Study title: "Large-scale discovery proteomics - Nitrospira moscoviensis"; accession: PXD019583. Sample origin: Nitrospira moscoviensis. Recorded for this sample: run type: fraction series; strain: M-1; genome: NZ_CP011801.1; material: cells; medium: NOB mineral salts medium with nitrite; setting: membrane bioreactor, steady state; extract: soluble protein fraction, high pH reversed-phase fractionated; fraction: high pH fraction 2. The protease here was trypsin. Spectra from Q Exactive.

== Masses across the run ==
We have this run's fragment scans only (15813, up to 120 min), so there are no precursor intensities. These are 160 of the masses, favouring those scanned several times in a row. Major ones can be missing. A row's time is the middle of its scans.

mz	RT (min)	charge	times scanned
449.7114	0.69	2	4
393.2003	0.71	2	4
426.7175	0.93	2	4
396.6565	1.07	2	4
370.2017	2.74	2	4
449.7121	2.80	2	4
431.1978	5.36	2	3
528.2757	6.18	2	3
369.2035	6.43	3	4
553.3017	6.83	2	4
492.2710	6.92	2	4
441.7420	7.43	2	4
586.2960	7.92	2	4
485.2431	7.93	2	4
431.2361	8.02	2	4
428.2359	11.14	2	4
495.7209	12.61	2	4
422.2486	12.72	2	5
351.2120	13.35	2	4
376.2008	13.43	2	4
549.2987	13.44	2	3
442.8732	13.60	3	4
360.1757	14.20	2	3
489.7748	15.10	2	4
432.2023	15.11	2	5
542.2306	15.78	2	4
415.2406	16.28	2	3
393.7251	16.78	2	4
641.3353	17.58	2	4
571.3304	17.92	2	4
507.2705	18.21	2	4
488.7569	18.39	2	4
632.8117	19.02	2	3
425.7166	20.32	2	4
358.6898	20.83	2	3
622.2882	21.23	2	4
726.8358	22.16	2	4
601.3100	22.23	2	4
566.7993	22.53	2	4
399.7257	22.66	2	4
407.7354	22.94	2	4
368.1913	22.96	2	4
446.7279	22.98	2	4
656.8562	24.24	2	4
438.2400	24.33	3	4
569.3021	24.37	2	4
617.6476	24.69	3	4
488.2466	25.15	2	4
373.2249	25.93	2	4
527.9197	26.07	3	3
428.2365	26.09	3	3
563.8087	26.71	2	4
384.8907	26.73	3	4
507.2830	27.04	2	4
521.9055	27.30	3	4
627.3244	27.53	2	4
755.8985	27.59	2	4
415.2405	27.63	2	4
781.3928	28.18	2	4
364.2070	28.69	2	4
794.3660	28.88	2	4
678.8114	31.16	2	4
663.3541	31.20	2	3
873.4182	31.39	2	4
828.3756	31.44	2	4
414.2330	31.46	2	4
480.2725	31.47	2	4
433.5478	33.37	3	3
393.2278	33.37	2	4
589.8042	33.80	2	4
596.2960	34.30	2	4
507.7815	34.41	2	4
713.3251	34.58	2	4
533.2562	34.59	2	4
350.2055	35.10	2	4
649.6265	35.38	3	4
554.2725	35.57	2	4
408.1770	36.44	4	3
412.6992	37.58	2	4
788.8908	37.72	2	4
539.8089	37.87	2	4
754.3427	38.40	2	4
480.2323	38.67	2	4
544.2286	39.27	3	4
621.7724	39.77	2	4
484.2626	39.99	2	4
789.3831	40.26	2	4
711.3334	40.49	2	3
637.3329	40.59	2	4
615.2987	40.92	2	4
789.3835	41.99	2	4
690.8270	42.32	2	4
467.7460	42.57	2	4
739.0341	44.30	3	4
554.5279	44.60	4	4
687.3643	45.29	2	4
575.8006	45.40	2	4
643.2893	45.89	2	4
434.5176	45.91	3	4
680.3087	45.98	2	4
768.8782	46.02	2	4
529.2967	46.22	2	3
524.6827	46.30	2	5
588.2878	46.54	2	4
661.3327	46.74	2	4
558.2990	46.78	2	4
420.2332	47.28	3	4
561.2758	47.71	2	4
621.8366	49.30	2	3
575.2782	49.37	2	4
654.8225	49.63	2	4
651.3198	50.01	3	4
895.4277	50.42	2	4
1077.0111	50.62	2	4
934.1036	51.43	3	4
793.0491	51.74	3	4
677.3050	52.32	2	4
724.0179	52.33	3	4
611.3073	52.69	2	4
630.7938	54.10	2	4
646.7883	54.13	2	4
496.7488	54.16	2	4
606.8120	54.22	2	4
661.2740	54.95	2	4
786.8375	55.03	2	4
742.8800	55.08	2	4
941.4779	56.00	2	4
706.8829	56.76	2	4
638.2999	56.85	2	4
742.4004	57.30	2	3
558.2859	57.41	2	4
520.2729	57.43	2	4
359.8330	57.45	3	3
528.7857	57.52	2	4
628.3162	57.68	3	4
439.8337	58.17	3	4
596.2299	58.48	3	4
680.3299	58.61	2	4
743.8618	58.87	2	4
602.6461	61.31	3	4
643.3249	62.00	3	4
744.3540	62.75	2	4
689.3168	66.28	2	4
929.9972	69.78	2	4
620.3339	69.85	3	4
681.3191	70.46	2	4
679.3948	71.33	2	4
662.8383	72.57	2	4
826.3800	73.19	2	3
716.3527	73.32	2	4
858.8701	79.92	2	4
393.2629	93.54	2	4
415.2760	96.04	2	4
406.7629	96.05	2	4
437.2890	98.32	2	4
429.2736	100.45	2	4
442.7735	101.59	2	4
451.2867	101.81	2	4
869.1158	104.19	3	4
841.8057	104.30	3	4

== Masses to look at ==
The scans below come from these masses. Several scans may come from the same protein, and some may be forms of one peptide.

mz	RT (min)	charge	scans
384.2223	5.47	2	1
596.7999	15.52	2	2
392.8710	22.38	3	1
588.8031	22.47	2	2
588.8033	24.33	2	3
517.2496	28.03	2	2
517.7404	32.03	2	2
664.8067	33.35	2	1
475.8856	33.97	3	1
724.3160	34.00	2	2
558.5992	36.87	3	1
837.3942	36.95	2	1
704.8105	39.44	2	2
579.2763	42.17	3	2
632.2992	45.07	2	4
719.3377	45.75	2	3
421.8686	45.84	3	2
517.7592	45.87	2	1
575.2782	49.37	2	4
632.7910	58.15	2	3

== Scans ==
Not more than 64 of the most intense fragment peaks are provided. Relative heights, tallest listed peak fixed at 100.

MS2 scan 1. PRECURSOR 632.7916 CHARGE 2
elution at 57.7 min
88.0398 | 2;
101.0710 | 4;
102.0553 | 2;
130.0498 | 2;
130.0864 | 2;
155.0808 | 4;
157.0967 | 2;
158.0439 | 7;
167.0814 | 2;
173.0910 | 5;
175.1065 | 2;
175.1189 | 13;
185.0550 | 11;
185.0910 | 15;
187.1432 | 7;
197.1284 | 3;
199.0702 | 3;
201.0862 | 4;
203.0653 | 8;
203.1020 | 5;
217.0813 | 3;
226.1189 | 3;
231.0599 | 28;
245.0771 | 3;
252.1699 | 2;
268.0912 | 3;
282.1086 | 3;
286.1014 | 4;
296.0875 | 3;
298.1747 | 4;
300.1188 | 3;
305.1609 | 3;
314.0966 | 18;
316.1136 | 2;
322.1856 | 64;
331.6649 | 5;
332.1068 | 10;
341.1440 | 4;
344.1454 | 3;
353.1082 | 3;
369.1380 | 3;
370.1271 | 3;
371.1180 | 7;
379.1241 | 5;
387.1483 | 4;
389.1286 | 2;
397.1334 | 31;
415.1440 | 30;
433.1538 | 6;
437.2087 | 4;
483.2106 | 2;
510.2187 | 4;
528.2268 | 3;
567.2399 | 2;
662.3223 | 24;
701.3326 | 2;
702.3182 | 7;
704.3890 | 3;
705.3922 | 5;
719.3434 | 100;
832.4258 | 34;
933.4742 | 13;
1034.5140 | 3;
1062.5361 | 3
Possible identities: {"N(+0.98)DTTIGPQDFR": "99%"}
From: Putative Nitrite oxidoreductase, membrane subunit (NITMOv2_3624, A0A0K2GGE5)
Ion assignments: a1+ at 88.0398 | immonium Q at 101.0710 | internal-GP at 155.0808 | internal-TT-CO at 175.1065 | y1+ at 175.1189 | internal-TT-H2O at 185.0910 | internal-DT-H2O at 199.0702 | a2+ at 203.0653 | internal-TT at 203.1020 | internal-DT at 217.0813 | internal-PQ at 226.1189 | b2+ at 231.0599 | y2-NH3+ at 305.1609 | b3-H2O+ at 314.0966 | y2+ at 322.1856 | y5++ at 331.6649 | b3+ at 332.1068 | internal-PQD at 341.1440 | b4-H2O+ at 415.1440 | b4+ at 433.1538 | y3+ at 437.2087 | b5-H2O+ at 528.2268 | y5+ at 662.3223 | y6-H2O+ at 701.3326 | y6-NH3+ at 702.3182 | y6+ at 719.3434 | y7+ at 832.4258 | y8+ at 933.4742 | y9+ at 1034.5140

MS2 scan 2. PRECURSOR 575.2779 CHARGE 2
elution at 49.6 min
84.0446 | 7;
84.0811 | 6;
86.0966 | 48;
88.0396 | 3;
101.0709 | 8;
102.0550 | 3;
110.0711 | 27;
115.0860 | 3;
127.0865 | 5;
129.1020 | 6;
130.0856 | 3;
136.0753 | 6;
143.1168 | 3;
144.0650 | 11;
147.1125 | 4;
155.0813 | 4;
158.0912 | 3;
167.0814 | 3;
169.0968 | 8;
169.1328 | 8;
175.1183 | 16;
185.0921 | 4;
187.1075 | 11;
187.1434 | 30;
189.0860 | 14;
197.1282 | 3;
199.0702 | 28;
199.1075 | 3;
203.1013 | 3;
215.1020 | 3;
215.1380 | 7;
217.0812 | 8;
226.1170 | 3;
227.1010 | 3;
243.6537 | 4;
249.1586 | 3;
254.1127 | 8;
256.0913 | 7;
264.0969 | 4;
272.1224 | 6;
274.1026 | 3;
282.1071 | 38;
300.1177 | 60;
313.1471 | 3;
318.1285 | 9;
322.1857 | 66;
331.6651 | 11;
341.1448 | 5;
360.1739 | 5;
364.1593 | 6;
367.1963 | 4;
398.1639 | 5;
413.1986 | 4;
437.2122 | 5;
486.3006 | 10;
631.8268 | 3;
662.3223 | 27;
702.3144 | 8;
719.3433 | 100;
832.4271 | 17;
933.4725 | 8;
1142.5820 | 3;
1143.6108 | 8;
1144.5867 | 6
Against scan 1, the neutral mass is about 115.03 Da lighter. Recurring here: that scan's y1+, y2+, y3+, y5+, y5++, y6+, y7+ and y8+. Shifted by that mass: scan 1's b3+ to 217.0812 (b2+ here), b4+ to 318.1285 (b3+ here).
Possible identities: {"DTTIGPQDFR": "99%"}
From: Putative Nitrite oxidoreductase, membrane subunit (NITMOv2_3624, A0A0K2GGE5)
Ion assignments: immonium Q-NH3 at 84.0446 | immonium L/I at 86.0966 | a1+ at 88.0396 | immonium Q at 101.0709 | internal-GP-CO at 127.0865 | internal-GP at 155.0813 | y1-NH3+ at 158.0912 | y1+ at 175.1183 | internal-TT-H2O at 185.0921 | internal-TI-CO at 187.1434 | a2+ at 189.0860 | internal-TI-H2O at 197.1282 | b2-H2O+ at 199.0702 | internal-TT at 203.1013 | internal-TI at 215.1380 | b2+ at 217.0812 | internal-PQ at 226.1170 | b3-H2O+ at 300.1177 | b3+ at 318.1285 | y2+ at 322.1857 | y5++ at 331.6651 | internal-PQD at 341.1448 | y6++ at 360.1739 | internal-GPQD at 398.1639 | b4-H2O+ at 413.1986 | y3+ at 437.2122 | y5+ at 662.3223 | y6-NH3+ at 702.3144 | y6+ at 719.3433 | y7+ at 832.4271 | y8+ at 933.4725

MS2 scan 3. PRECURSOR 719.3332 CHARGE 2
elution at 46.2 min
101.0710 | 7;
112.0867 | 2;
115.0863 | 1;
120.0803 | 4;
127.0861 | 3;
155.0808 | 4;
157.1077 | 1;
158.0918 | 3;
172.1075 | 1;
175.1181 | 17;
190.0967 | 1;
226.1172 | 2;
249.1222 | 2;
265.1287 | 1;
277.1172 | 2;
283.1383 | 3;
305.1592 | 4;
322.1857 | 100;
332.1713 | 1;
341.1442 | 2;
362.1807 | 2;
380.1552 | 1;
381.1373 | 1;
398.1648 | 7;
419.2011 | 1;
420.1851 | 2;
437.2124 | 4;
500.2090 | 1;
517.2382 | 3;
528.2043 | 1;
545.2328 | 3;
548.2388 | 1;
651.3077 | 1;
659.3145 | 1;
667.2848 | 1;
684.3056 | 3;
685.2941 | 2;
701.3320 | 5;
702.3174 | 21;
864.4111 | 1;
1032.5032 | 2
Possible identities: {"FEEPAGGVTYPDR": "75%", "anything else": "25%"}
From: Putative Nitrite oxidoreductase, membrane subunit (NITMOv2_3624, A0A0K2GGE5), if the peptide is right
Ion assignments: immonium R-NH3 at 112.0867 | immonium F at 120.0803 | y1-H2O+ at 157.1077 | y1-NH3+ at 158.0918 | y1+ at 175.1181 | a2+ at 249.1222 | b2+ at 277.1172 | y5+ at 651.3077 | y8+ at 864.4111 | y10+ at 1032.5032

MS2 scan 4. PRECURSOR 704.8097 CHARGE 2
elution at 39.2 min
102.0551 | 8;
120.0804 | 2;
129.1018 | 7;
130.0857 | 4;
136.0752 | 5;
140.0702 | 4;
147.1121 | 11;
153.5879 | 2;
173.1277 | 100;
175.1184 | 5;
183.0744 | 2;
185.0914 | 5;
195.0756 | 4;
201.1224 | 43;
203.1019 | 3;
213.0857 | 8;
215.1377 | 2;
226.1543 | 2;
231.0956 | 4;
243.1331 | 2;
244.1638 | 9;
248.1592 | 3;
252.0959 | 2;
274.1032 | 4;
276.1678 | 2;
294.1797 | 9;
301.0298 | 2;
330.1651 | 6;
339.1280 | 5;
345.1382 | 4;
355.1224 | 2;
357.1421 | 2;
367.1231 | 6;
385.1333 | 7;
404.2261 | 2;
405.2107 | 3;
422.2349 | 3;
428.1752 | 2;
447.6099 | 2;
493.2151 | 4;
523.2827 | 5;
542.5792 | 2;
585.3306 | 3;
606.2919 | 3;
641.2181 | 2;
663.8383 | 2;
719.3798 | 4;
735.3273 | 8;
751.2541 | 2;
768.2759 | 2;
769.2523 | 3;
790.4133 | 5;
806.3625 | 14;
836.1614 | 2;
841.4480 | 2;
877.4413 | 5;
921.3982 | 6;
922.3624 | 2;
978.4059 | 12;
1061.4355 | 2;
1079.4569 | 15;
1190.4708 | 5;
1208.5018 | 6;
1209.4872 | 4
Possible identities: {"SLETGDAN(-17.03)DTQFK": "75%", "anything else": "25%"}
From: Putative Nitrite oxidoreductase, membrane subunit (NITMOv2_3624, A0A0K2GGE5), if the peptide is right
Ion assignments: immonium E at 102.0551 | immonium F at 120.0804 | y1-H2O+ at 129.1018 | y1-NH3+ at 130.0857 | y1+ at 147.1121 | a2+ at 173.1277 | b2+ at 201.1224 | internal-ET-CO at 203.1019 | internal-ET-H2O at 213.0857 | internal-LE-CO at 215.1377 | internal-ET at 231.0956 | internal-LE at 243.1331 | internal-TGD at 274.1032 | y2-H2O+ at 276.1678 | y2+ at 294.1797 | b3+ at 330.1651 | internal-DTQ at 345.1382 | internal-AN(-17.03)DT at 385.1333 | y3-H2O+ at 404.2261 | y3-NH3+ at 405.2107 | y3+ at 422.2349 | y4+ at 523.2827 | y6+ at 735.3273 | y7+ at 806.3625 | y8+ at 921.3982 | y9+ at 978.4059 | y10+ at 1079.4569 | y11+ at 1208.5018

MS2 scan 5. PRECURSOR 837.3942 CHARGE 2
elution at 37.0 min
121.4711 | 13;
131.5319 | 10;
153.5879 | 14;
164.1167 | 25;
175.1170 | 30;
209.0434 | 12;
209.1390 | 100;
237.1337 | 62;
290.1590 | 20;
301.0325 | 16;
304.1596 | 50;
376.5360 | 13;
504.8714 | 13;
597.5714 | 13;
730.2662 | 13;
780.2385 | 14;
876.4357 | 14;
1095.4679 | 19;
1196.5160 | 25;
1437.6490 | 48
Possible identities: {"HVAGLTGANSAEFDER": "90%"}
From: CTP synthase (pyrG, A0A0K2GFH0)
Ion assignments: y1+ at 175.1170 | a2+ at 209.1390 | b2+ at 237.1337 | b3-H2O+ at 290.1590 | y2+ at 304.1596 | y10+ at 1095.4679 | y11+ at 1196.5160 | y14+ at 1437.6490

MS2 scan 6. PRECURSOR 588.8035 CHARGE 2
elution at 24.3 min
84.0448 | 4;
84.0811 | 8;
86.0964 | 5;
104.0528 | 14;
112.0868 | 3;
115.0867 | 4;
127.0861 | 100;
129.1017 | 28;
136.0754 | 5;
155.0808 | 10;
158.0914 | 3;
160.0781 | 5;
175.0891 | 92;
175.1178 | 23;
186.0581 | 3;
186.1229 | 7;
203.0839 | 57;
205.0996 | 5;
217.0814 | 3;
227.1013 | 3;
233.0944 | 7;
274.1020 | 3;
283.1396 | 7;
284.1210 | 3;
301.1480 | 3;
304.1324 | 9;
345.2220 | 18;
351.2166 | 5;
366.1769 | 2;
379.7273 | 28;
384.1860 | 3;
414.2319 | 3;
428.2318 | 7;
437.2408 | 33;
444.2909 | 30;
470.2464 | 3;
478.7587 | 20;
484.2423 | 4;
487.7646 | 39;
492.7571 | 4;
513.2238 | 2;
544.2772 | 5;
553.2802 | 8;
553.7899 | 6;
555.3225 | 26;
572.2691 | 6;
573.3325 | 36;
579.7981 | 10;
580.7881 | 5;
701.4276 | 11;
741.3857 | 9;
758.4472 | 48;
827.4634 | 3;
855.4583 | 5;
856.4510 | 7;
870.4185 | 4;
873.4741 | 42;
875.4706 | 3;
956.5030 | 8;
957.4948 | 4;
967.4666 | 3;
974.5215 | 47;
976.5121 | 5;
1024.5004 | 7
Possible identities: {"AMTN(+0.98)GKEVGLR": "99%"}
From: Putative Nitrite oxidoreductase, membrane subunit (NITMOv2_3624, A0A0K2GGE5)
Ion assignments: immonium E-H2O at 84.0448 | immonium K-NH3 at 84.0811 | immonium L/I at 86.0964 | immonium M at 104.0528 | immonium R-NH3 at 112.0868 | y1-NH3+ at 158.0914 | a2+ at 175.0891 | y1+ at 175.1178 | internal-GK at 186.1229 | b2+ at 203.0839 | internal-MT-CO at 205.0996 | internal-TN(+0.98) at 217.0814 | internal-MT at 233.0944 | internal-TN(+0.98)G at 274.1020 | internal-N(+0.98)GK at 301.1480 | b3+ at 304.1324 | y3+ at 345.2220 | y6++ at 351.2166 | y7++ at 379.7273 | internal-GKEV at 414.2319 | y8-H2O++ at 428.2318 | y8++ at 437.2408 | y4+ at 444.2909 | y9-H2O++ at 478.7587 | y9++ at 487.7646 | y10-H2O++ at 544.2772 | y10++ at 553.2802 | y5-H2O+ at 555.3225 | y5+ at 573.3325 | precursor-H2O++ at 579.7981 | y6+ at 701.4276 | y7+ at 758.4472 | y8-H2O+ at 855.4583 | y8-NH3+ at 856.4510 | y8+ at 873.4741 | y9-H2O+ at 956.5030 | y9-NH3+ at 957.4948 | y9+ at 974.5215

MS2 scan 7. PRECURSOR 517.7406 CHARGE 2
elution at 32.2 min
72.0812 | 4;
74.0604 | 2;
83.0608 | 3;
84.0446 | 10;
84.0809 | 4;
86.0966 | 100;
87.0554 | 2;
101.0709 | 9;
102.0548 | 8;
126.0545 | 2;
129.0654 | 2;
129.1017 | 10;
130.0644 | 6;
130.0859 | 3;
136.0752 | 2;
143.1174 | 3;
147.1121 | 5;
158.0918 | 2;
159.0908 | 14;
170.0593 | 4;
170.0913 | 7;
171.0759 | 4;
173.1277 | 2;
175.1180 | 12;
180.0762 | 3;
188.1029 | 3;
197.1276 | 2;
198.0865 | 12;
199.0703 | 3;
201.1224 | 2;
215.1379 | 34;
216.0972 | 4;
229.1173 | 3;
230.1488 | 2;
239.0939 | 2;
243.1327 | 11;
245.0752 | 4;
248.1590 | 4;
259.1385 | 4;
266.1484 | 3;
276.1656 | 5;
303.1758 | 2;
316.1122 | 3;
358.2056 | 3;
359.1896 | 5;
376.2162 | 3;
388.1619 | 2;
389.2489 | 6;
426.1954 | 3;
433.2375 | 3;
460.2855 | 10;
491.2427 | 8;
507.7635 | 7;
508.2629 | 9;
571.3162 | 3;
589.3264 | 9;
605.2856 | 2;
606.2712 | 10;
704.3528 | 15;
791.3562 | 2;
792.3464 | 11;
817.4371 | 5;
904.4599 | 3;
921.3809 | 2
Possible identities: {"LEWN(+0.98)DQTK": "98%"}
From: Putative Nitrite oxidoreductase, membrane subunit (NITMOv2_3624, A0A0K2GGE5)
Ion assignments: immonium T at 74.0604 | immonium E-H2O at 84.0446 | immonium K-NH3 at 84.0809 | immonium L/I at 86.0966 | immonium Q at 101.0709 | immonium E at 102.0548 | y1-H2O+ at 129.1017 | y1-NH3+ at 130.0859 | y1+ at 147.1121 | immonium W at 159.0908 | a2+ at 215.1379 | y2-H2O+ at 230.1488 | b2+ at 243.1327 | y2+ at 248.1590 | y3-H2O+ at 358.2056 | y3-NH3+ at 359.1896 | y3+ at 376.2162 | y6-NH3++ at 388.1619 | y4+ at 491.2427 | y5+ at 606.2712 | y6+ at 792.3464 | y7+ at 921.3809

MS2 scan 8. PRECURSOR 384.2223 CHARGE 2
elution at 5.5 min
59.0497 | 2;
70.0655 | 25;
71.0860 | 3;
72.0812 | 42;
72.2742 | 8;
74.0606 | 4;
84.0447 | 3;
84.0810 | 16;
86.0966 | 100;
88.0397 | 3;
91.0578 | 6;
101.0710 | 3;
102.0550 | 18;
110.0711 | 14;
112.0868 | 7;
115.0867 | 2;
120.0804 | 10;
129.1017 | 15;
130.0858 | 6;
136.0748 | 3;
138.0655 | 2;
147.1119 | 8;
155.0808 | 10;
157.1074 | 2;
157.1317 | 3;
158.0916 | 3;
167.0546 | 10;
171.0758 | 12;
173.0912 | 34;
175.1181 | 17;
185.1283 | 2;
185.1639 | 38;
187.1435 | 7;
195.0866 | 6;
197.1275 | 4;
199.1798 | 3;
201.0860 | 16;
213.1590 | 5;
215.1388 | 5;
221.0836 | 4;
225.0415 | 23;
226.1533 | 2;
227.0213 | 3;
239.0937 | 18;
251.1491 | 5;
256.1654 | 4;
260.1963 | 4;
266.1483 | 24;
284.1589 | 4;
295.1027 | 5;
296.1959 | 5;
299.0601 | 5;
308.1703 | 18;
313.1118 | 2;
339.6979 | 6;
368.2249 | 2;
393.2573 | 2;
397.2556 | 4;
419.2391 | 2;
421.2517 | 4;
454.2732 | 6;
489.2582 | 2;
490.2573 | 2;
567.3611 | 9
Possible identities: {"AELGHLK": "98%"}
From: Large ribosomal subunit protein uL3 (rplC, A0A0K2G9U3)
Ion assignments: immonium E-H2O at 84.0447 | immonium K-NH3 at 84.0810 | immonium L/I at 86.0966 | immonium E at 102.0550 | immonium H at 110.0711 | y1-H2O+ at 129.1017 | y1-NH3+ at 130.0858 | y1+ at 147.1119 | a2+ at 173.0912 | b2+ at 201.0860 | y2+ at 260.1963 | internal-LGH at 308.1703 | y6-H2O++ at 339.6979 | y3+ at 397.2556 | internal-LGHL at 421.2517 | y4+ at 454.2732 | y5+ at 567.3611

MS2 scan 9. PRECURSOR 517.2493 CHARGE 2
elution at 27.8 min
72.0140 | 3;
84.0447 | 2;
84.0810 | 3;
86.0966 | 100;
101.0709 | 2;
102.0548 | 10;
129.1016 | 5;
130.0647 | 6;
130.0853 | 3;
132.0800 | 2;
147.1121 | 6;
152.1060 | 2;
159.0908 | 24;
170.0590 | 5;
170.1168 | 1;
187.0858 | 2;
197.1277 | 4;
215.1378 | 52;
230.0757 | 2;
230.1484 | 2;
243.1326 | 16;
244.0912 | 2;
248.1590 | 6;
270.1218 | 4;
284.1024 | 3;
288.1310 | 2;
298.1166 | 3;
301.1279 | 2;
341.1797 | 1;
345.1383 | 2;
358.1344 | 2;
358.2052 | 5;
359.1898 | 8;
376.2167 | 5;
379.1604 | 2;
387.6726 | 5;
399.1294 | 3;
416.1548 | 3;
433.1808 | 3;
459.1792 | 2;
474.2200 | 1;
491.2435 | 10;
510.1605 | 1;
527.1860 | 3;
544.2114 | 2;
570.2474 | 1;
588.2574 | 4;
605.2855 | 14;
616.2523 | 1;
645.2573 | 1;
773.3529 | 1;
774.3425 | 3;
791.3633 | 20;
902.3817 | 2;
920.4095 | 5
Compared with scan 7, the neutral mass is about 0.98 Da lighter. Recurring here: that scan's b2+, y1+, y2+, y3+ and y4+. Moved by the same mass: that scan's y5+ to 605.2855, y6+ to 791.3633, y7+ to 920.4095.
Possible identities: {"LEWNDQTK": "99%"}
From: Putative Nitrite oxidoreductase, membrane subunit (NITMOv2_3624, A0A0K2GGE5)
Ion assignments: immonium E-H2O at 84.0447 | immonium K-NH3 at 84.0810 | immonium L/I at 86.0966 | immonium Q at 101.0709 | immonium E at 102.0548 | y1-H2O+ at 129.1016 | y1-NH3+ at 130.0853 | y1+ at 147.1121 | immonium W at 159.0908 | a2+ at 215.1378 | internal-ND at 230.0757 | y2-H2O+ at 230.1484 | b2+ at 243.1326 | internal-DQ at 244.0912 | y2+ at 248.1590 | internal-WN at 301.1279 | internal-DQT at 345.1383 | internal-NDQ at 358.1344 | y3-H2O+ at 358.2052 | y3-NH3+ at 359.1898 | y3+ at 376.2167 | y6-NH3++ at 387.6726 | internal-WND at 416.1548 | internal-NDQT at 459.1792 | y4-NH3+ at 474.2200 | y4+ at 491.2435 | internal-WNDQ at 544.2114 | y5-NH3+ at 588.2574 | y5+ at 605.2855 | y6-H2O+ at 773.3529 | y6-NH3+ at 774.3425 | y6+ at 791.3633 | y7+ at 920.4095

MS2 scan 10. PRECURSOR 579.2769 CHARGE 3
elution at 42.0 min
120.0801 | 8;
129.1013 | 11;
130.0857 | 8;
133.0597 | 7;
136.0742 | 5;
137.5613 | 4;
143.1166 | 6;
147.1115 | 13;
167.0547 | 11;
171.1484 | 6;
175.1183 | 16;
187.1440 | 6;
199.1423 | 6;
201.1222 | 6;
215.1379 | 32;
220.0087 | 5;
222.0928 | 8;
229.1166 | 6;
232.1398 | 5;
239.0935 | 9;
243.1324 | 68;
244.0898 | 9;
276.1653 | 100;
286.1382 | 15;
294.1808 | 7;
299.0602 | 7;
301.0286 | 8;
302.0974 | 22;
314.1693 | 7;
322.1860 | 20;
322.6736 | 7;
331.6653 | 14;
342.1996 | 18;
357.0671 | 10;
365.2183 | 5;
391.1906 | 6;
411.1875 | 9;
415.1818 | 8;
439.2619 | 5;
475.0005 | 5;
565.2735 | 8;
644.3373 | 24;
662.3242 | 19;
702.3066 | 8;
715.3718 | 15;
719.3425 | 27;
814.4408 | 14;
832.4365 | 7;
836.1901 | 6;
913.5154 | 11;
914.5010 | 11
Compared with scan 2, this peptide measures about 586.27 Da heavier. Recurring here: that scan's y1+, y2+, y5+, y5++, y6+ and y7+.
Possible identities: {"DQTKNDTTIGPQDFR": "99%"}
From: Putative Nitrite oxidoreductase, membrane subunit (NITMOv2_3624, A0A0K2GGE5)
Ion assignments: immonium F at 120.0801 | y1+ at 175.1183 | b2+ at 244.0898 | y2+ at 322.1860 | y5++ at 331.6653 | y4+ at 565.2735 | y5+ at 662.3242 | b6+ at 702.3066 | y6+ at 719.3425 | y7+ at 832.4365

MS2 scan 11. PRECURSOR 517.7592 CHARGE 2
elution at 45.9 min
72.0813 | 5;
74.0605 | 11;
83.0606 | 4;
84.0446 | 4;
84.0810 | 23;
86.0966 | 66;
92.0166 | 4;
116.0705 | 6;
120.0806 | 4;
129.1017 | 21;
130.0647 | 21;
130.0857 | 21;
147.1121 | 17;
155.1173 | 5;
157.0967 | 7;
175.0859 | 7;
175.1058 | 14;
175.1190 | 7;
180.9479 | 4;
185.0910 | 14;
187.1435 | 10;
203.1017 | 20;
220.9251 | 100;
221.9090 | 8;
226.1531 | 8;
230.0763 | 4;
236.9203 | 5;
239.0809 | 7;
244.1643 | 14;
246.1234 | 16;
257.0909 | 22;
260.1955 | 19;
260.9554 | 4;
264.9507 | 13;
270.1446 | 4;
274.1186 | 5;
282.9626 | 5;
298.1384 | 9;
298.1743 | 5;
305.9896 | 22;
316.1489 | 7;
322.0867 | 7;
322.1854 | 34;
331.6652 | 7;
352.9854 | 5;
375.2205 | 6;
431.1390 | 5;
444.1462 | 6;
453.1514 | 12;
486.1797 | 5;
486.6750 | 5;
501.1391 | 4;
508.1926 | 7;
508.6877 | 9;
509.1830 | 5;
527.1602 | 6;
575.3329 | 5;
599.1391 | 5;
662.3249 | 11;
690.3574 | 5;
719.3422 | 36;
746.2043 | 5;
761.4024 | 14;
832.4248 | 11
Against scan 2, this peptide measures about 115.04 Da lighter. Recurring here: scan 2's y1+, y2+, y5+, y5++, y6+ and y7+.
Possible identities: {"TTIGPQDFR": "90%"}
From: Putative Nitrite oxidoreductase, membrane subunit (NITMOv2_3624, A0A0K2GGE5)
Ion assignments: a1+ at 74.0605 | immonium Q-NH3 at 84.0446 | immonium L/I at 86.0966 | immonium F at 120.0806 | a2+ at 175.1058 | y1+ at 175.1190 | b2-H2O+ at 185.0910 | b2+ at 203.1017 | b3-H2O+ at 298.1743 | y2+ at 322.1854 | y5++ at 331.6652 | y5+ at 662.3249 | y6+ at 719.3422 | y7+ at 832.4248

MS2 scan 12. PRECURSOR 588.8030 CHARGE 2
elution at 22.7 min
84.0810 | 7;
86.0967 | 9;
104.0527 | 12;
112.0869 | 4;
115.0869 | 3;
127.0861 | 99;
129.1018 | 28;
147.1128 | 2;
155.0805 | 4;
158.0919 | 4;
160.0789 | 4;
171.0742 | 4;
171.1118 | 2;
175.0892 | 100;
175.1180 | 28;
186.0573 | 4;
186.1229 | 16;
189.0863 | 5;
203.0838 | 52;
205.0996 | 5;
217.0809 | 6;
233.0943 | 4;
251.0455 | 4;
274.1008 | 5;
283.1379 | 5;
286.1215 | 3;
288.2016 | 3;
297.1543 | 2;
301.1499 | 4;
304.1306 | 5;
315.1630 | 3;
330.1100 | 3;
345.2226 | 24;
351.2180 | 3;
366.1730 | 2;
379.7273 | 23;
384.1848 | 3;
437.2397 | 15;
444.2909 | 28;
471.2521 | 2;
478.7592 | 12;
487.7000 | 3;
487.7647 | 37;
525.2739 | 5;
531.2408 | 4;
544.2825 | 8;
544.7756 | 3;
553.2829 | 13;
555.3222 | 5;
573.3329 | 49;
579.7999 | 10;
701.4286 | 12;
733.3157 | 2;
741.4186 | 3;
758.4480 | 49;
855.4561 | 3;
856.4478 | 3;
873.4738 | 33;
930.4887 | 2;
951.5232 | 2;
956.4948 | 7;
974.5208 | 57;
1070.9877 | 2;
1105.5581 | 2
Same precursor as scan 6, but 2 min earlier. Recurring here: that scan's y6++, y7+, y7++, y8+, y8++, y9+, y9++ and y10++.
Possible identities: {"AMTN(+0.98)GKEVGLR": "99%"}
From: Putative Nitrite oxidoreductase, membrane subunit (NITMOv2_3624, A0A0K2GGE5)
Ion assignments: immonium K-NH3 at 84.0810 | immonium L/I at 86.0967 | immonium M at 104.0527 | immonium R-NH3 at 112.0869 | y1-NH3+ at 158.0919 | internal-GL at 171.1118 | a2+ at 175.0892 | y1+ at 175.1180 | internal-GK at 186.1229 | internal-TN(+0.98)-CO at 189.0863 | b2+ at 203.0838 | internal-MT-CO at 205.0996 | internal-TN(+0.98) at 217.0809 | internal-MT at 233.0943 | internal-TN(+0.98)G at 274.1008 | b3-H2O+ at 286.1215 | y2+ at 288.2016 | internal-GKE-H2O at 297.1543 | internal-N(+0.98)GK at 301.1499 | b3+ at 304.1306 | internal-GKE at 315.1630 | y3+ at 345.2226 | y6++ at 351.2180 | y7++ at 379.7273 | y8++ at 437.2397 | y4+ at 444.2909 | y9-H2O++ at 478.7592 | y9++ at 487.7647 | y10-H2O++ at 544.2825 | y10-NH3++ at 544.7756 | y10++ at 553.2829 | y5-H2O+ at 555.3222 | y5+ at 573.3329 | precursor-H2O++ at 579.7999 | y6+ at 701.4286 | b7+ at 733.3157 | y7-NH3+ at 741.4186 | y7+ at 758.4480 | y8-H2O+ at 855.4561 | y8-NH3+ at 856.4478 | y8+ at 873.4738 | y9+ at 974.5208 | y10+ at 1105.5581

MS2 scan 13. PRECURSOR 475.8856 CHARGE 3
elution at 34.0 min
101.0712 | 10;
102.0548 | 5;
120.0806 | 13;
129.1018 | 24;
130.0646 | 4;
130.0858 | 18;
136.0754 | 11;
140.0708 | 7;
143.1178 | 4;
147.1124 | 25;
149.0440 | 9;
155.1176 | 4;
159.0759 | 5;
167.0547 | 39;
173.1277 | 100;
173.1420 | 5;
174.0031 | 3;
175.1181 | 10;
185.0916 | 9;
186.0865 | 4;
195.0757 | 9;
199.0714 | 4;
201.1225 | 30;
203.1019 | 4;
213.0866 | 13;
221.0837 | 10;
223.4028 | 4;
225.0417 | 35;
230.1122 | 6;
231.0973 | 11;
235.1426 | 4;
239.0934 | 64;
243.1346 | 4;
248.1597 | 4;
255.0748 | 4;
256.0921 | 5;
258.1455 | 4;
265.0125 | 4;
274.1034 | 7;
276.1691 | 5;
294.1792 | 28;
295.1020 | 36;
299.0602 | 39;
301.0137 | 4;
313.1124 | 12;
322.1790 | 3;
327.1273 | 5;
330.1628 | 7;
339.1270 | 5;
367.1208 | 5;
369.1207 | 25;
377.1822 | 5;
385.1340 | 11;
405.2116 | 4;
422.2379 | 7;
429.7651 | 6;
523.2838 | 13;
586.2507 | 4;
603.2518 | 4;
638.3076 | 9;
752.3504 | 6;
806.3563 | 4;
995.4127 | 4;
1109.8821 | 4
Possible identities: {"SLETGDANDTQFK": "99%"}
From: Putative Nitrite oxidoreductase, membrane subunit (NITMOv2_3624, A0A0K2GGE5)
Ion assignments: immonium Q at 101.0712 | immonium E at 102.0548 | immonium F at 120.0806 | y1-H2O+ at 129.1018 | y1-NH3+ at 130.0858 | y1+ at 147.1124 | a2+ at 173.1277 | b2+ at 201.1225 | internal-TGD-H2O at 256.0921 | internal-TGD at 274.1034 | y2-H2O+ at 276.1691 | y2+ at 294.1792 | b3+ at 330.1628 | internal-TQF at 377.1822 | y3-NH3+ at 405.2116 | y3+ at 422.2379 | y4+ at 523.2838 | b6+ at 603.2518 | y5+ at 638.3076 | y6+ at 752.3504 | y7-NH3+ at 806.3563

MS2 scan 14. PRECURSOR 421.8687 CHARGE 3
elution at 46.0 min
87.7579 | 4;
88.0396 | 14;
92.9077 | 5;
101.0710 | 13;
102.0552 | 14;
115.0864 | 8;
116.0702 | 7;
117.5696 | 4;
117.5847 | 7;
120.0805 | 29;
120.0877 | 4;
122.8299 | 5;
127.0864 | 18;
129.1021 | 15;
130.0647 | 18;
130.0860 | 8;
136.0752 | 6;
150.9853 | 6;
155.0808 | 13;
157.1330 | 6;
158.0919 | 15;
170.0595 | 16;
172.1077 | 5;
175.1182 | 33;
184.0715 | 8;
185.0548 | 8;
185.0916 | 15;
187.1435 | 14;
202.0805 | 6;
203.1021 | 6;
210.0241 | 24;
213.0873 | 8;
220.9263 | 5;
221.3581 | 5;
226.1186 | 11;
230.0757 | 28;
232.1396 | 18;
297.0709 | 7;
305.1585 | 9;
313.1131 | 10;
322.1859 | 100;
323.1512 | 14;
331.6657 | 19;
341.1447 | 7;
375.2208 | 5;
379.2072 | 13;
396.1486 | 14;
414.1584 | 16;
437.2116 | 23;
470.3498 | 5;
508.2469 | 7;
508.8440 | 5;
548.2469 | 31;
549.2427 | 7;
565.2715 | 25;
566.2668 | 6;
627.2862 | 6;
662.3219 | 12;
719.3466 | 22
Relative to scan 1, the neutral mass is about 0.98 Da lighter. Recurring here: scan 1's y1+, y2+, y3+, y5+, y5++ and y6+. Moved by the same mass: scan 1's b2+ to 230.0757.
Possible identities: {"NDTTIGPQDFR": "99%"}
From: Putative Nitrite oxidoreductase, membrane subunit (NITMOv2_3624, A0A0K2GGE5)
Ion assignments: immonium D at 88.0396 | immonium Q at 101.0710 | immonium F at 120.0805 | internal-GP-CO at 127.0864 | internal-GP at 155.0808 | y1-NH3+ at 158.0919 | y1+ at 175.1182 | internal-TT-H2O at 185.0916 | a2+ at 202.0805 | internal-TT at 203.1021 | internal-PQ at 226.1186 | b2+ at 230.0757 | y2-NH3+ at 305.1585 | b3-H2O+ at 313.1131 | y2+ at 322.1859 | y5-NH3++ at 323.1512 | y5++ at 331.6657 | internal-PQD at 341.1447 | b4-H2O+ at 414.1584 | y3+ at 437.2116 | y4-NH3+ at 548.2469 | y4+ at 565.2715 | y10-H2O++ at 566.2668 | y5+ at 662.3219 | y6+ at 719.3466

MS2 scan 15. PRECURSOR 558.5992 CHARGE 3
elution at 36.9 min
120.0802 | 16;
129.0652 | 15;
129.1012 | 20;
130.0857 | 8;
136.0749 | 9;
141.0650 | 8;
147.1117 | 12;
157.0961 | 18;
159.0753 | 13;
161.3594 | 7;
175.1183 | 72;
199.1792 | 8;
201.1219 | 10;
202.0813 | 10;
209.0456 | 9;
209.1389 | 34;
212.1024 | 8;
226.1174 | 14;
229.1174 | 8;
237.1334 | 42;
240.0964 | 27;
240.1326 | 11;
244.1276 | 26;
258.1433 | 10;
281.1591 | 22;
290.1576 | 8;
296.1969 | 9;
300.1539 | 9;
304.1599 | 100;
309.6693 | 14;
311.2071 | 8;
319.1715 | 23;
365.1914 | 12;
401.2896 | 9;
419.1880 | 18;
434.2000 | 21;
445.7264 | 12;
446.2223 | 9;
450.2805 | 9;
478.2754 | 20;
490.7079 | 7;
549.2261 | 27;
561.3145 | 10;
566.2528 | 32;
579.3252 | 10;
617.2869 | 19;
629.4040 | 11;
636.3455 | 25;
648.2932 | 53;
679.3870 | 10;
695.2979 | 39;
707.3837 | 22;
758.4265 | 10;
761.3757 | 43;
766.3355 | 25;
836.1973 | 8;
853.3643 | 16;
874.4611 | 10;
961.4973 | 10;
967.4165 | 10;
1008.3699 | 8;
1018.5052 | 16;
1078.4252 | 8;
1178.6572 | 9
Same neutral mass as scan 5, at another charge and at about the same time. Shared peaks include scan 5's b2+, y1+ and y2+.
Possible identities: {"HVAGLTGANSAEFDER": "99%"}
From: CTP synthase (pyrG, A0A0K2GFH0)
Ion assignments: immonium F at 120.0802 | internal-AG at 129.0652 | internal-TG-H2O at 141.0650 | internal-TG at 159.0753 | y1+ at 175.1183 | internal-NS at 202.0813 | a2+ at 209.1389 | b2+ at 237.1334 | b6-H2O++ at 281.1591 | b3-H2O+ at 290.1576 | y2+ at 304.1599 | b7-H2O++ at 309.6693 | b4+ at 365.1914 | y3+ at 419.1880 | b10-H2O++ at 445.7264 | b10-NH3++ at 446.2223 | a5+ at 450.2805 | b5+ at 478.2754 | y4-NH3+ at 549.2261 | b6-H2O+ at 561.3145 | y4+ at 566.2528 | b6+ at 579.3252 | b7+ at 636.3455 | a8+ at 679.3870 | y5+ at 695.2979 | b8+ at 707.3837 | y6+ at 766.3355 | y7+ at 853.3643 | y8+ at 967.4165

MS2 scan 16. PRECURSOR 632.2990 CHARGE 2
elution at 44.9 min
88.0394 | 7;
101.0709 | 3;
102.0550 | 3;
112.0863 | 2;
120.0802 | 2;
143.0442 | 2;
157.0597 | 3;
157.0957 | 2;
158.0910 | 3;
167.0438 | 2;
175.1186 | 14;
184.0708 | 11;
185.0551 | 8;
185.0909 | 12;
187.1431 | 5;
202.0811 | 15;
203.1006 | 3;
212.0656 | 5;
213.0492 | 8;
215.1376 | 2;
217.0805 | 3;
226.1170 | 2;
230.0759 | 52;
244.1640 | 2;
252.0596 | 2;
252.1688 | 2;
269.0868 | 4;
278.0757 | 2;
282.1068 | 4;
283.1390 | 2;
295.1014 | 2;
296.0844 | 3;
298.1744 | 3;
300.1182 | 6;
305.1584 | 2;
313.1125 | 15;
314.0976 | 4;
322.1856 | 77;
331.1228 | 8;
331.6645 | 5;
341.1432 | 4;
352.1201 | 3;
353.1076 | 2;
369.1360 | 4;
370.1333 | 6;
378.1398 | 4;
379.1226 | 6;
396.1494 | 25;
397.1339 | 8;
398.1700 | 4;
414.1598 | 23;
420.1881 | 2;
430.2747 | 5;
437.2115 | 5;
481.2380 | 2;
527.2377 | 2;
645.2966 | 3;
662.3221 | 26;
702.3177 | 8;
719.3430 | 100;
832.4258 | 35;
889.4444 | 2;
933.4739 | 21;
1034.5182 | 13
The same neutral mass as scan 14, at another charge. Recurring here: that scan's b2+, y1+, y2+, y3+, y5+, y5++ and y6+.
Possible identities: {"NDTTIGPQDFR": "99%"}
From: Putative Nitrite oxidoreductase, membrane subunit (NITMOv2_3624, A0A0K2GGE5)
Ion assignments: immonium D at 88.0394 | immonium Q at 101.0709 | immonium R-NH3 at 112.0863 | immonium F at 120.0802 | y1-NH3+ at 158.0910 | y1+ at 175.1186 | internal-TT-H2O at 185.0909 | internal-TI-CO at 187.1431 | a2+ at 202.0811 | internal-TT at 203.1006 | b2-H2O+ at 212.0656 | b2-NH3+ at 213.0492 | internal-TI at 215.1376 | internal-DT at 217.0805 | internal-PQ at 226.1170 | b2+ at 230.0759 | internal-GPQ at 283.1390 | y2-NH3+ at 305.1584 | b3-H2O+ at 313.1125 | b3-NH3+ at 314.0976 | y2+ at 322.1856 | b3+ at 331.1228 | y5++ at 331.6645 | internal-PQD at 341.1432 | b4-H2O+ at 414.1598 | y3-NH3+ at 420.1881 | y3+ at 437.2115 | b5-H2O+ at 527.2377 | y5-NH3+ at 645.2966 | y5+ at 662.3221 | y6-NH3+ at 702.3177 | y6+ at 719.3430 | y7+ at 832.4258 | y8+ at 933.4739 | y9+ at 1034.5182

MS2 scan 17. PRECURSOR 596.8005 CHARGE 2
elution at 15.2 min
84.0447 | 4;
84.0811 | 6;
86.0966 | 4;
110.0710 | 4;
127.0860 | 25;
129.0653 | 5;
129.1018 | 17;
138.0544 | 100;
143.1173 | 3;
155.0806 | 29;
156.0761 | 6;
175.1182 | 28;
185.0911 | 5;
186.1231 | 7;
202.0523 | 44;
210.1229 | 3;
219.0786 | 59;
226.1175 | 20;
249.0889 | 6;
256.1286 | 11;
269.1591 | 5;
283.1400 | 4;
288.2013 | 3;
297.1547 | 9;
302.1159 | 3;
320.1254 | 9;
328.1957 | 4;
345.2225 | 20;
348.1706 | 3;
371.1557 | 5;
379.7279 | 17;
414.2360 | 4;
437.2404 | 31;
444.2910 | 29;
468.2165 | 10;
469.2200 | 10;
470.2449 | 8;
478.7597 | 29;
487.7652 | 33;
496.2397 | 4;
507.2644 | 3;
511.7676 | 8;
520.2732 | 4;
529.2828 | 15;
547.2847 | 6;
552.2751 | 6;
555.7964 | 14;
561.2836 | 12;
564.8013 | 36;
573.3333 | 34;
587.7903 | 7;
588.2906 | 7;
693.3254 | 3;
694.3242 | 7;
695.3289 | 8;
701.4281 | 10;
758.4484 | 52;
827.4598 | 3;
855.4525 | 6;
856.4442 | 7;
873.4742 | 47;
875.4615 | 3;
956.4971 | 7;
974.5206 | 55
Relative to scan 6, the neutral mass is about 15.99 Da heavier. Recurring here: that scan's y5+, y6+, y7+, y7++, y8+, y8++, y9+ and y9++. Shifted by that mass, divided by the ion's charge: scan 6's b2+ to 219.0786, b3+ to 320.1254, y10++ to 561.2836.
Possible identities: {"AM(+15.99)TN(+0.98)GKEVGLR": "99%"}
From: Putative Nitrite oxidoreductase, membrane subunit (NITMOv2_3624, A0A0K2GGE5)
Ion assignments: immonium E-H2O at 84.0447 | immonium K-NH3 at 84.0811 | immonium L/I at 86.0966 | b2-CH4SO+ at 155.0806 | y1+ at 175.1182 | internal-GK at 186.1231 | b2+ at 219.0786 | internal-M(+15.99)T at 249.0889 | b3-CH4SO+ at 256.1286 | y2+ at 288.2013 | b3-H2O+ at 302.1159 | b3+ at 320.1254 | y3-NH3+ at 328.1957 | y3+ at 345.2225 | b4-CH4SO+ at 371.1557 | y7++ at 379.7279 | internal-GKEV at 414.2360 | y8++ at 437.2404 | y4+ at 444.2910 | y9-H2O++ at 478.7597 | y9++ at 487.7652 | y10-CH4SO++ at 529.2828 | y10-H2O++ at 552.2751 | y10++ at 561.2836 | precursor-CH4SO++ at 564.8013 | y5+ at 573.3333 | precursor-H2O++ at 587.7903 | precursor-NH3++ at 588.2906 | y6+ at 701.4281 | y7+ at 758.4484 | y8-NH3+ at 856.4442 | y8+ at 873.4742 | y9+ at 974.5206

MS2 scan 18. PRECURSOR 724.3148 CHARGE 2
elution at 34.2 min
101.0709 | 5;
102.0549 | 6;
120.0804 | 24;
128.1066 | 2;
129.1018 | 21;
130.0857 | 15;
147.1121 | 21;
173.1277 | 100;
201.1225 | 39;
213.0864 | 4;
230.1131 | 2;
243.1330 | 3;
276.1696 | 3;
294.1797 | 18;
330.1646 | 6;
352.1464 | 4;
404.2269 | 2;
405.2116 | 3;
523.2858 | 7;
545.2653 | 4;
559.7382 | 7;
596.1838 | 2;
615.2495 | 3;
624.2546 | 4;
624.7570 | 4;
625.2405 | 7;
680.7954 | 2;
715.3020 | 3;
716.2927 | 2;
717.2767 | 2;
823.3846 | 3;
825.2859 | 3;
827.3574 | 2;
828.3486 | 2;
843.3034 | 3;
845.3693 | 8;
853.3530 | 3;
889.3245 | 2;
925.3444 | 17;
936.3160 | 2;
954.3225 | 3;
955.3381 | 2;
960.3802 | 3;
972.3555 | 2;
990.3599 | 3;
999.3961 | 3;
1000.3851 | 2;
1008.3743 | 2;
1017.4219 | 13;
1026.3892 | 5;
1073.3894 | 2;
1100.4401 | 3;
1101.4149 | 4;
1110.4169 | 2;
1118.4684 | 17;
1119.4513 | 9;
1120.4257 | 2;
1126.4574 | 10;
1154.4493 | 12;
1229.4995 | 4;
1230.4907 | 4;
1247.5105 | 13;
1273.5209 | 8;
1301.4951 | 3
Against scan 13, this peptide measures about 21.98 Da heavier. Shared peaks include that scan's b2+, b3+, y1+, y2+ and y4+.
Possible identities: {"SLETGDANDTQFK, carrying a sodium ion in place of a proton (+21.982 Da) at an undetermined site": "90%"}
From: Putative Nitrite oxidoreductase, membrane subunit (NITMOv2_3624, A0A0K2GGE5)
Ion assignments: immonium Q at 101.0709 | immonium E at 102.0549 | immonium F at 120.0804 | y1-H2O+ at 129.1018 | y1-NH3+ at 130.0857 | y1+ at 147.1121 | a2+ at 173.1277 | b2+ at 201.1225 | internal-TQ at 230.1131 | internal-LE at 243.1330 | y2-H2O+ at 276.1696 | y2+ at 294.1797 | b3+ at 330.1646 | y3-H2O+ at 404.2269 | y3-NH3+ at 405.2116 | y4+ at 523.2858 | y10++ at 559.7382 | y11-H2O++ at 615.2495 | y11++ at 624.2546 | y11++ iso1 at 624.7570 | y12++ at 680.7954 | y7-H2O+ at 827.3574 | y7-NH3+ at 828.3486 | y7+ at 845.3693 | b9+ at 925.3444 | y9-NH3+ at 1000.3851 | b10-H2O+ at 1008.3743 | y9+ at 1017.4219 | b10+ at 1026.3892 | y10+ at 1118.4684 | a11+ at 1126.4574 | b11+ at 1154.4493 | y11-H2O+ at 1229.4995 | y11-NH3+ at 1230.4907 | y11+ at 1247.5105

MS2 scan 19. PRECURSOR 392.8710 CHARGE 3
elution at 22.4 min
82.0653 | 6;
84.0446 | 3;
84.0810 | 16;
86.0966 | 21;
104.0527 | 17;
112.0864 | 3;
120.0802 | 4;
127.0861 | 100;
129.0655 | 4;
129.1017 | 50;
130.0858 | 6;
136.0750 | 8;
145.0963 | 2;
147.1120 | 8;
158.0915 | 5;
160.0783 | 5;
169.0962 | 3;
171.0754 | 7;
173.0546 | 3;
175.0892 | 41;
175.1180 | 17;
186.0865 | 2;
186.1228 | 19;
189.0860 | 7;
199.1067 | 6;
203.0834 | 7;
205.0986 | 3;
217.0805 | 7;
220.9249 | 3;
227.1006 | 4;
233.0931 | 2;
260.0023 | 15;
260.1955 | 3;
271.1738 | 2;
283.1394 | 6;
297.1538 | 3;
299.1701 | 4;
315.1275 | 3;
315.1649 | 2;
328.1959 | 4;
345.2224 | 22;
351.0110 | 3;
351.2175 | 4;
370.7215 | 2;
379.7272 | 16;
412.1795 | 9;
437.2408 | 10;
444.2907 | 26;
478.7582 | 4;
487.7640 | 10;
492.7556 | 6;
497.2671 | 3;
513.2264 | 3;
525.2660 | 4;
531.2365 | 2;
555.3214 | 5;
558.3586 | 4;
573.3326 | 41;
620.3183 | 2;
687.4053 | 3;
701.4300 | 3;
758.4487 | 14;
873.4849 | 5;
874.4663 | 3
The same neutral mass as scan 12, in a different charge state and at about the same time. The peaks in common include that scan's y4+, y5+, y6+, y6++, y7+, y7++, y8++ and y9++.
Possible identities: {"AMTN(+0.98)GKEVGLR": "99%"}
From: Putative Nitrite oxidoreductase, membrane subunit (NITMOv2_3624, A0A0K2GGE5)
Ion assignments: immonium E-H2O at 84.0446 | immonium K-NH3 at 84.0810 | immonium L/I at 86.0966 | immonium M at 104.0527 | immonium R-NH3 at 112.0864 | y1-NH3+ at 158.0915 | internal-N(+0.98)G at 173.0546 | a2+ at 175.0892 | y1+ at 175.1180 | internal-GK at 186.1228 | internal-TN(+0.98)-CO at 189.0860 | b2+ at 203.0834 | internal-MT-CO at 205.0986 | internal-TN(+0.98) at 217.0805 | internal-MT at 233.0931 | y2-NH3+ at 271.1738 | internal-GKE-H2O at 297.1538 | internal-GKE at 315.1649 | y3-NH3+ at 328.1959 | y3+ at 345.2224 | y6++ at 351.2175 | y7-H2O++ at 370.7215 | y7++ at 379.7272 | y8++ at 437.2408 | y4+ at 444.2907 | y9-H2O++ at 478.7582 | y9++ at 487.7640 | y5-H2O+ at 555.3214 | y5+ at 573.3326 | y6+ at 701.4300 | y7+ at 758.4487

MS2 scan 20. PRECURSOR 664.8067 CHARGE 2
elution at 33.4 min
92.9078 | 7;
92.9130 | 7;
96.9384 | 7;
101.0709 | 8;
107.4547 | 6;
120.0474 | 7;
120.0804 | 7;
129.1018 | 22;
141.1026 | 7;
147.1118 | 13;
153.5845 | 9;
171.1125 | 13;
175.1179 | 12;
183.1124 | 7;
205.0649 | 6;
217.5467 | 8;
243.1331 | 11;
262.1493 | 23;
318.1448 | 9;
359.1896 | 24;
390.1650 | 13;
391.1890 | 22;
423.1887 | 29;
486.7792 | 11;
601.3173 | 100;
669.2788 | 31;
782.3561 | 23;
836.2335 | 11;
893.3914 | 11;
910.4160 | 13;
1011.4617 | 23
Possible identities: {"LGM(+15.99)TQIYDESR": "99%"}
From: Large ribosomal subunit protein uL3 (rplC, A0A0K2G9U3)
Ion assignments: immonium Q at 101.0709 | b2+ at 171.1125 | y1+ at 175.1179 | y2+ at 262.1493 | b3+ at 318.1448 | y3+ at 391.1890 | y5+ at 669.2788 | y6+ at 782.3561 | y7-NH3+ at 893.3914 | y7+ at 910.4160 | y8+ at 1011.4617

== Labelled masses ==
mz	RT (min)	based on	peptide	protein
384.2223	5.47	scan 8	AELGHLK	rplC
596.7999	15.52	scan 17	AM(+15.99)TN(+0.98)GKEVGLR	Putative Nitrite oxidoreductase, membrane subunit (A0A0K2GGE5)
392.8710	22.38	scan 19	AMTN(+0.98)GKEVGLR	Putative Nitrite oxidoreductase, membrane subunit (A0A0K2GGE5)
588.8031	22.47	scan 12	AMTN(+0.98)GKEVGLR	Putative Nitrite oxidoreductase, membrane subunit (A0A0K2GGE5)
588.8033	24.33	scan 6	AMTN(+0.98)GKEVGLR	Putative Nitrite oxidoreductase, membrane subunit (A0A0K2GGE5)
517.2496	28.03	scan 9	LEWNDQTK	Putative Nitrite oxidoreductase, membrane subunit (A0A0K2GGE5)
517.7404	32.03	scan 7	LEWN(+0.98)DQTK	Putative Nitrite oxidoreductase, membrane subunit (A0A0K2GGE5)
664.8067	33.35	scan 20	LGM(+15.99)TQIYDESR	rplC
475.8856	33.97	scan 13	SLETGDANDTQFK	Putative Nitrite oxidoreductase, membrane subunit (A0A0K2GGE5)
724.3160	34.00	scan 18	SLETGDANDTQFK plus a sodium ion in place of a proton (+21.982 Da), site not determined	Putative Nitrite oxidoreductase, membrane subunit (A0A0K2GGE5)
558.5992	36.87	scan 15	HVAGLTGANSAEFDER	pyrG
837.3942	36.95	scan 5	HVAGLTGANSAEFDER	pyrG
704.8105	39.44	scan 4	SLETGDAN(-17.03)DTQFK (uncertain)	Putative Nitrite oxidoreductase, membrane subunit (A0A0K2GGE5), if the peptide is right
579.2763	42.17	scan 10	DQTKNDTTIGPQDFR	Putative Nitrite oxidoreductase, membrane subunit (A0A0K2GGE5)
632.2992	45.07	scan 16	NDTTIGPQDFR	Putative Nitrite oxidoreductase, membrane subunit (A0A0K2GGE5)
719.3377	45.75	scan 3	FEEPAGGVTYPDR (uncertain)	Putative Nitrite oxidoreductase, membrane subunit (A0A0K2GGE5), if the peptide is right
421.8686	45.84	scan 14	NDTTIGPQDFR	Putative Nitrite oxidoreductase, membrane subunit (A0A0K2GGE5)
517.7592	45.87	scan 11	TTIGPQDFR	Putative Nitrite oxidoreductase, membrane subunit (A0A0K2GGE5)
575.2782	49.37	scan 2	DTTIGPQDFR	Putative Nitrite oxidoreductase, membrane subunit (A0A0K2GGE5)
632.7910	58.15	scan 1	N(+0.98)DTTIGPQDFR	Putative Nitrite oxidoreductase, membrane subunit (A0A0K2GGE5)

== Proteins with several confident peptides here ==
- Scans 1, 2, 6, 7, 9, 10, 11, 12, 13, 14, 16, 17, 18 and 19: 7 peptides of Putative Nitrite oxidoreductase, membrane subunit (NITMOv2_3624, A0A0K2GGE5). These scans cover residues 91-120 and 271-283 of its 316 residues. Scans 3 and 4 may belong here too.
- Scans 8 and 20: 2 peptides of Large ribosomal subunit protein uL3 (rplC, A0A0K2G9U3). These scans cover residues 10-20 and 63-69 of its 206 residues.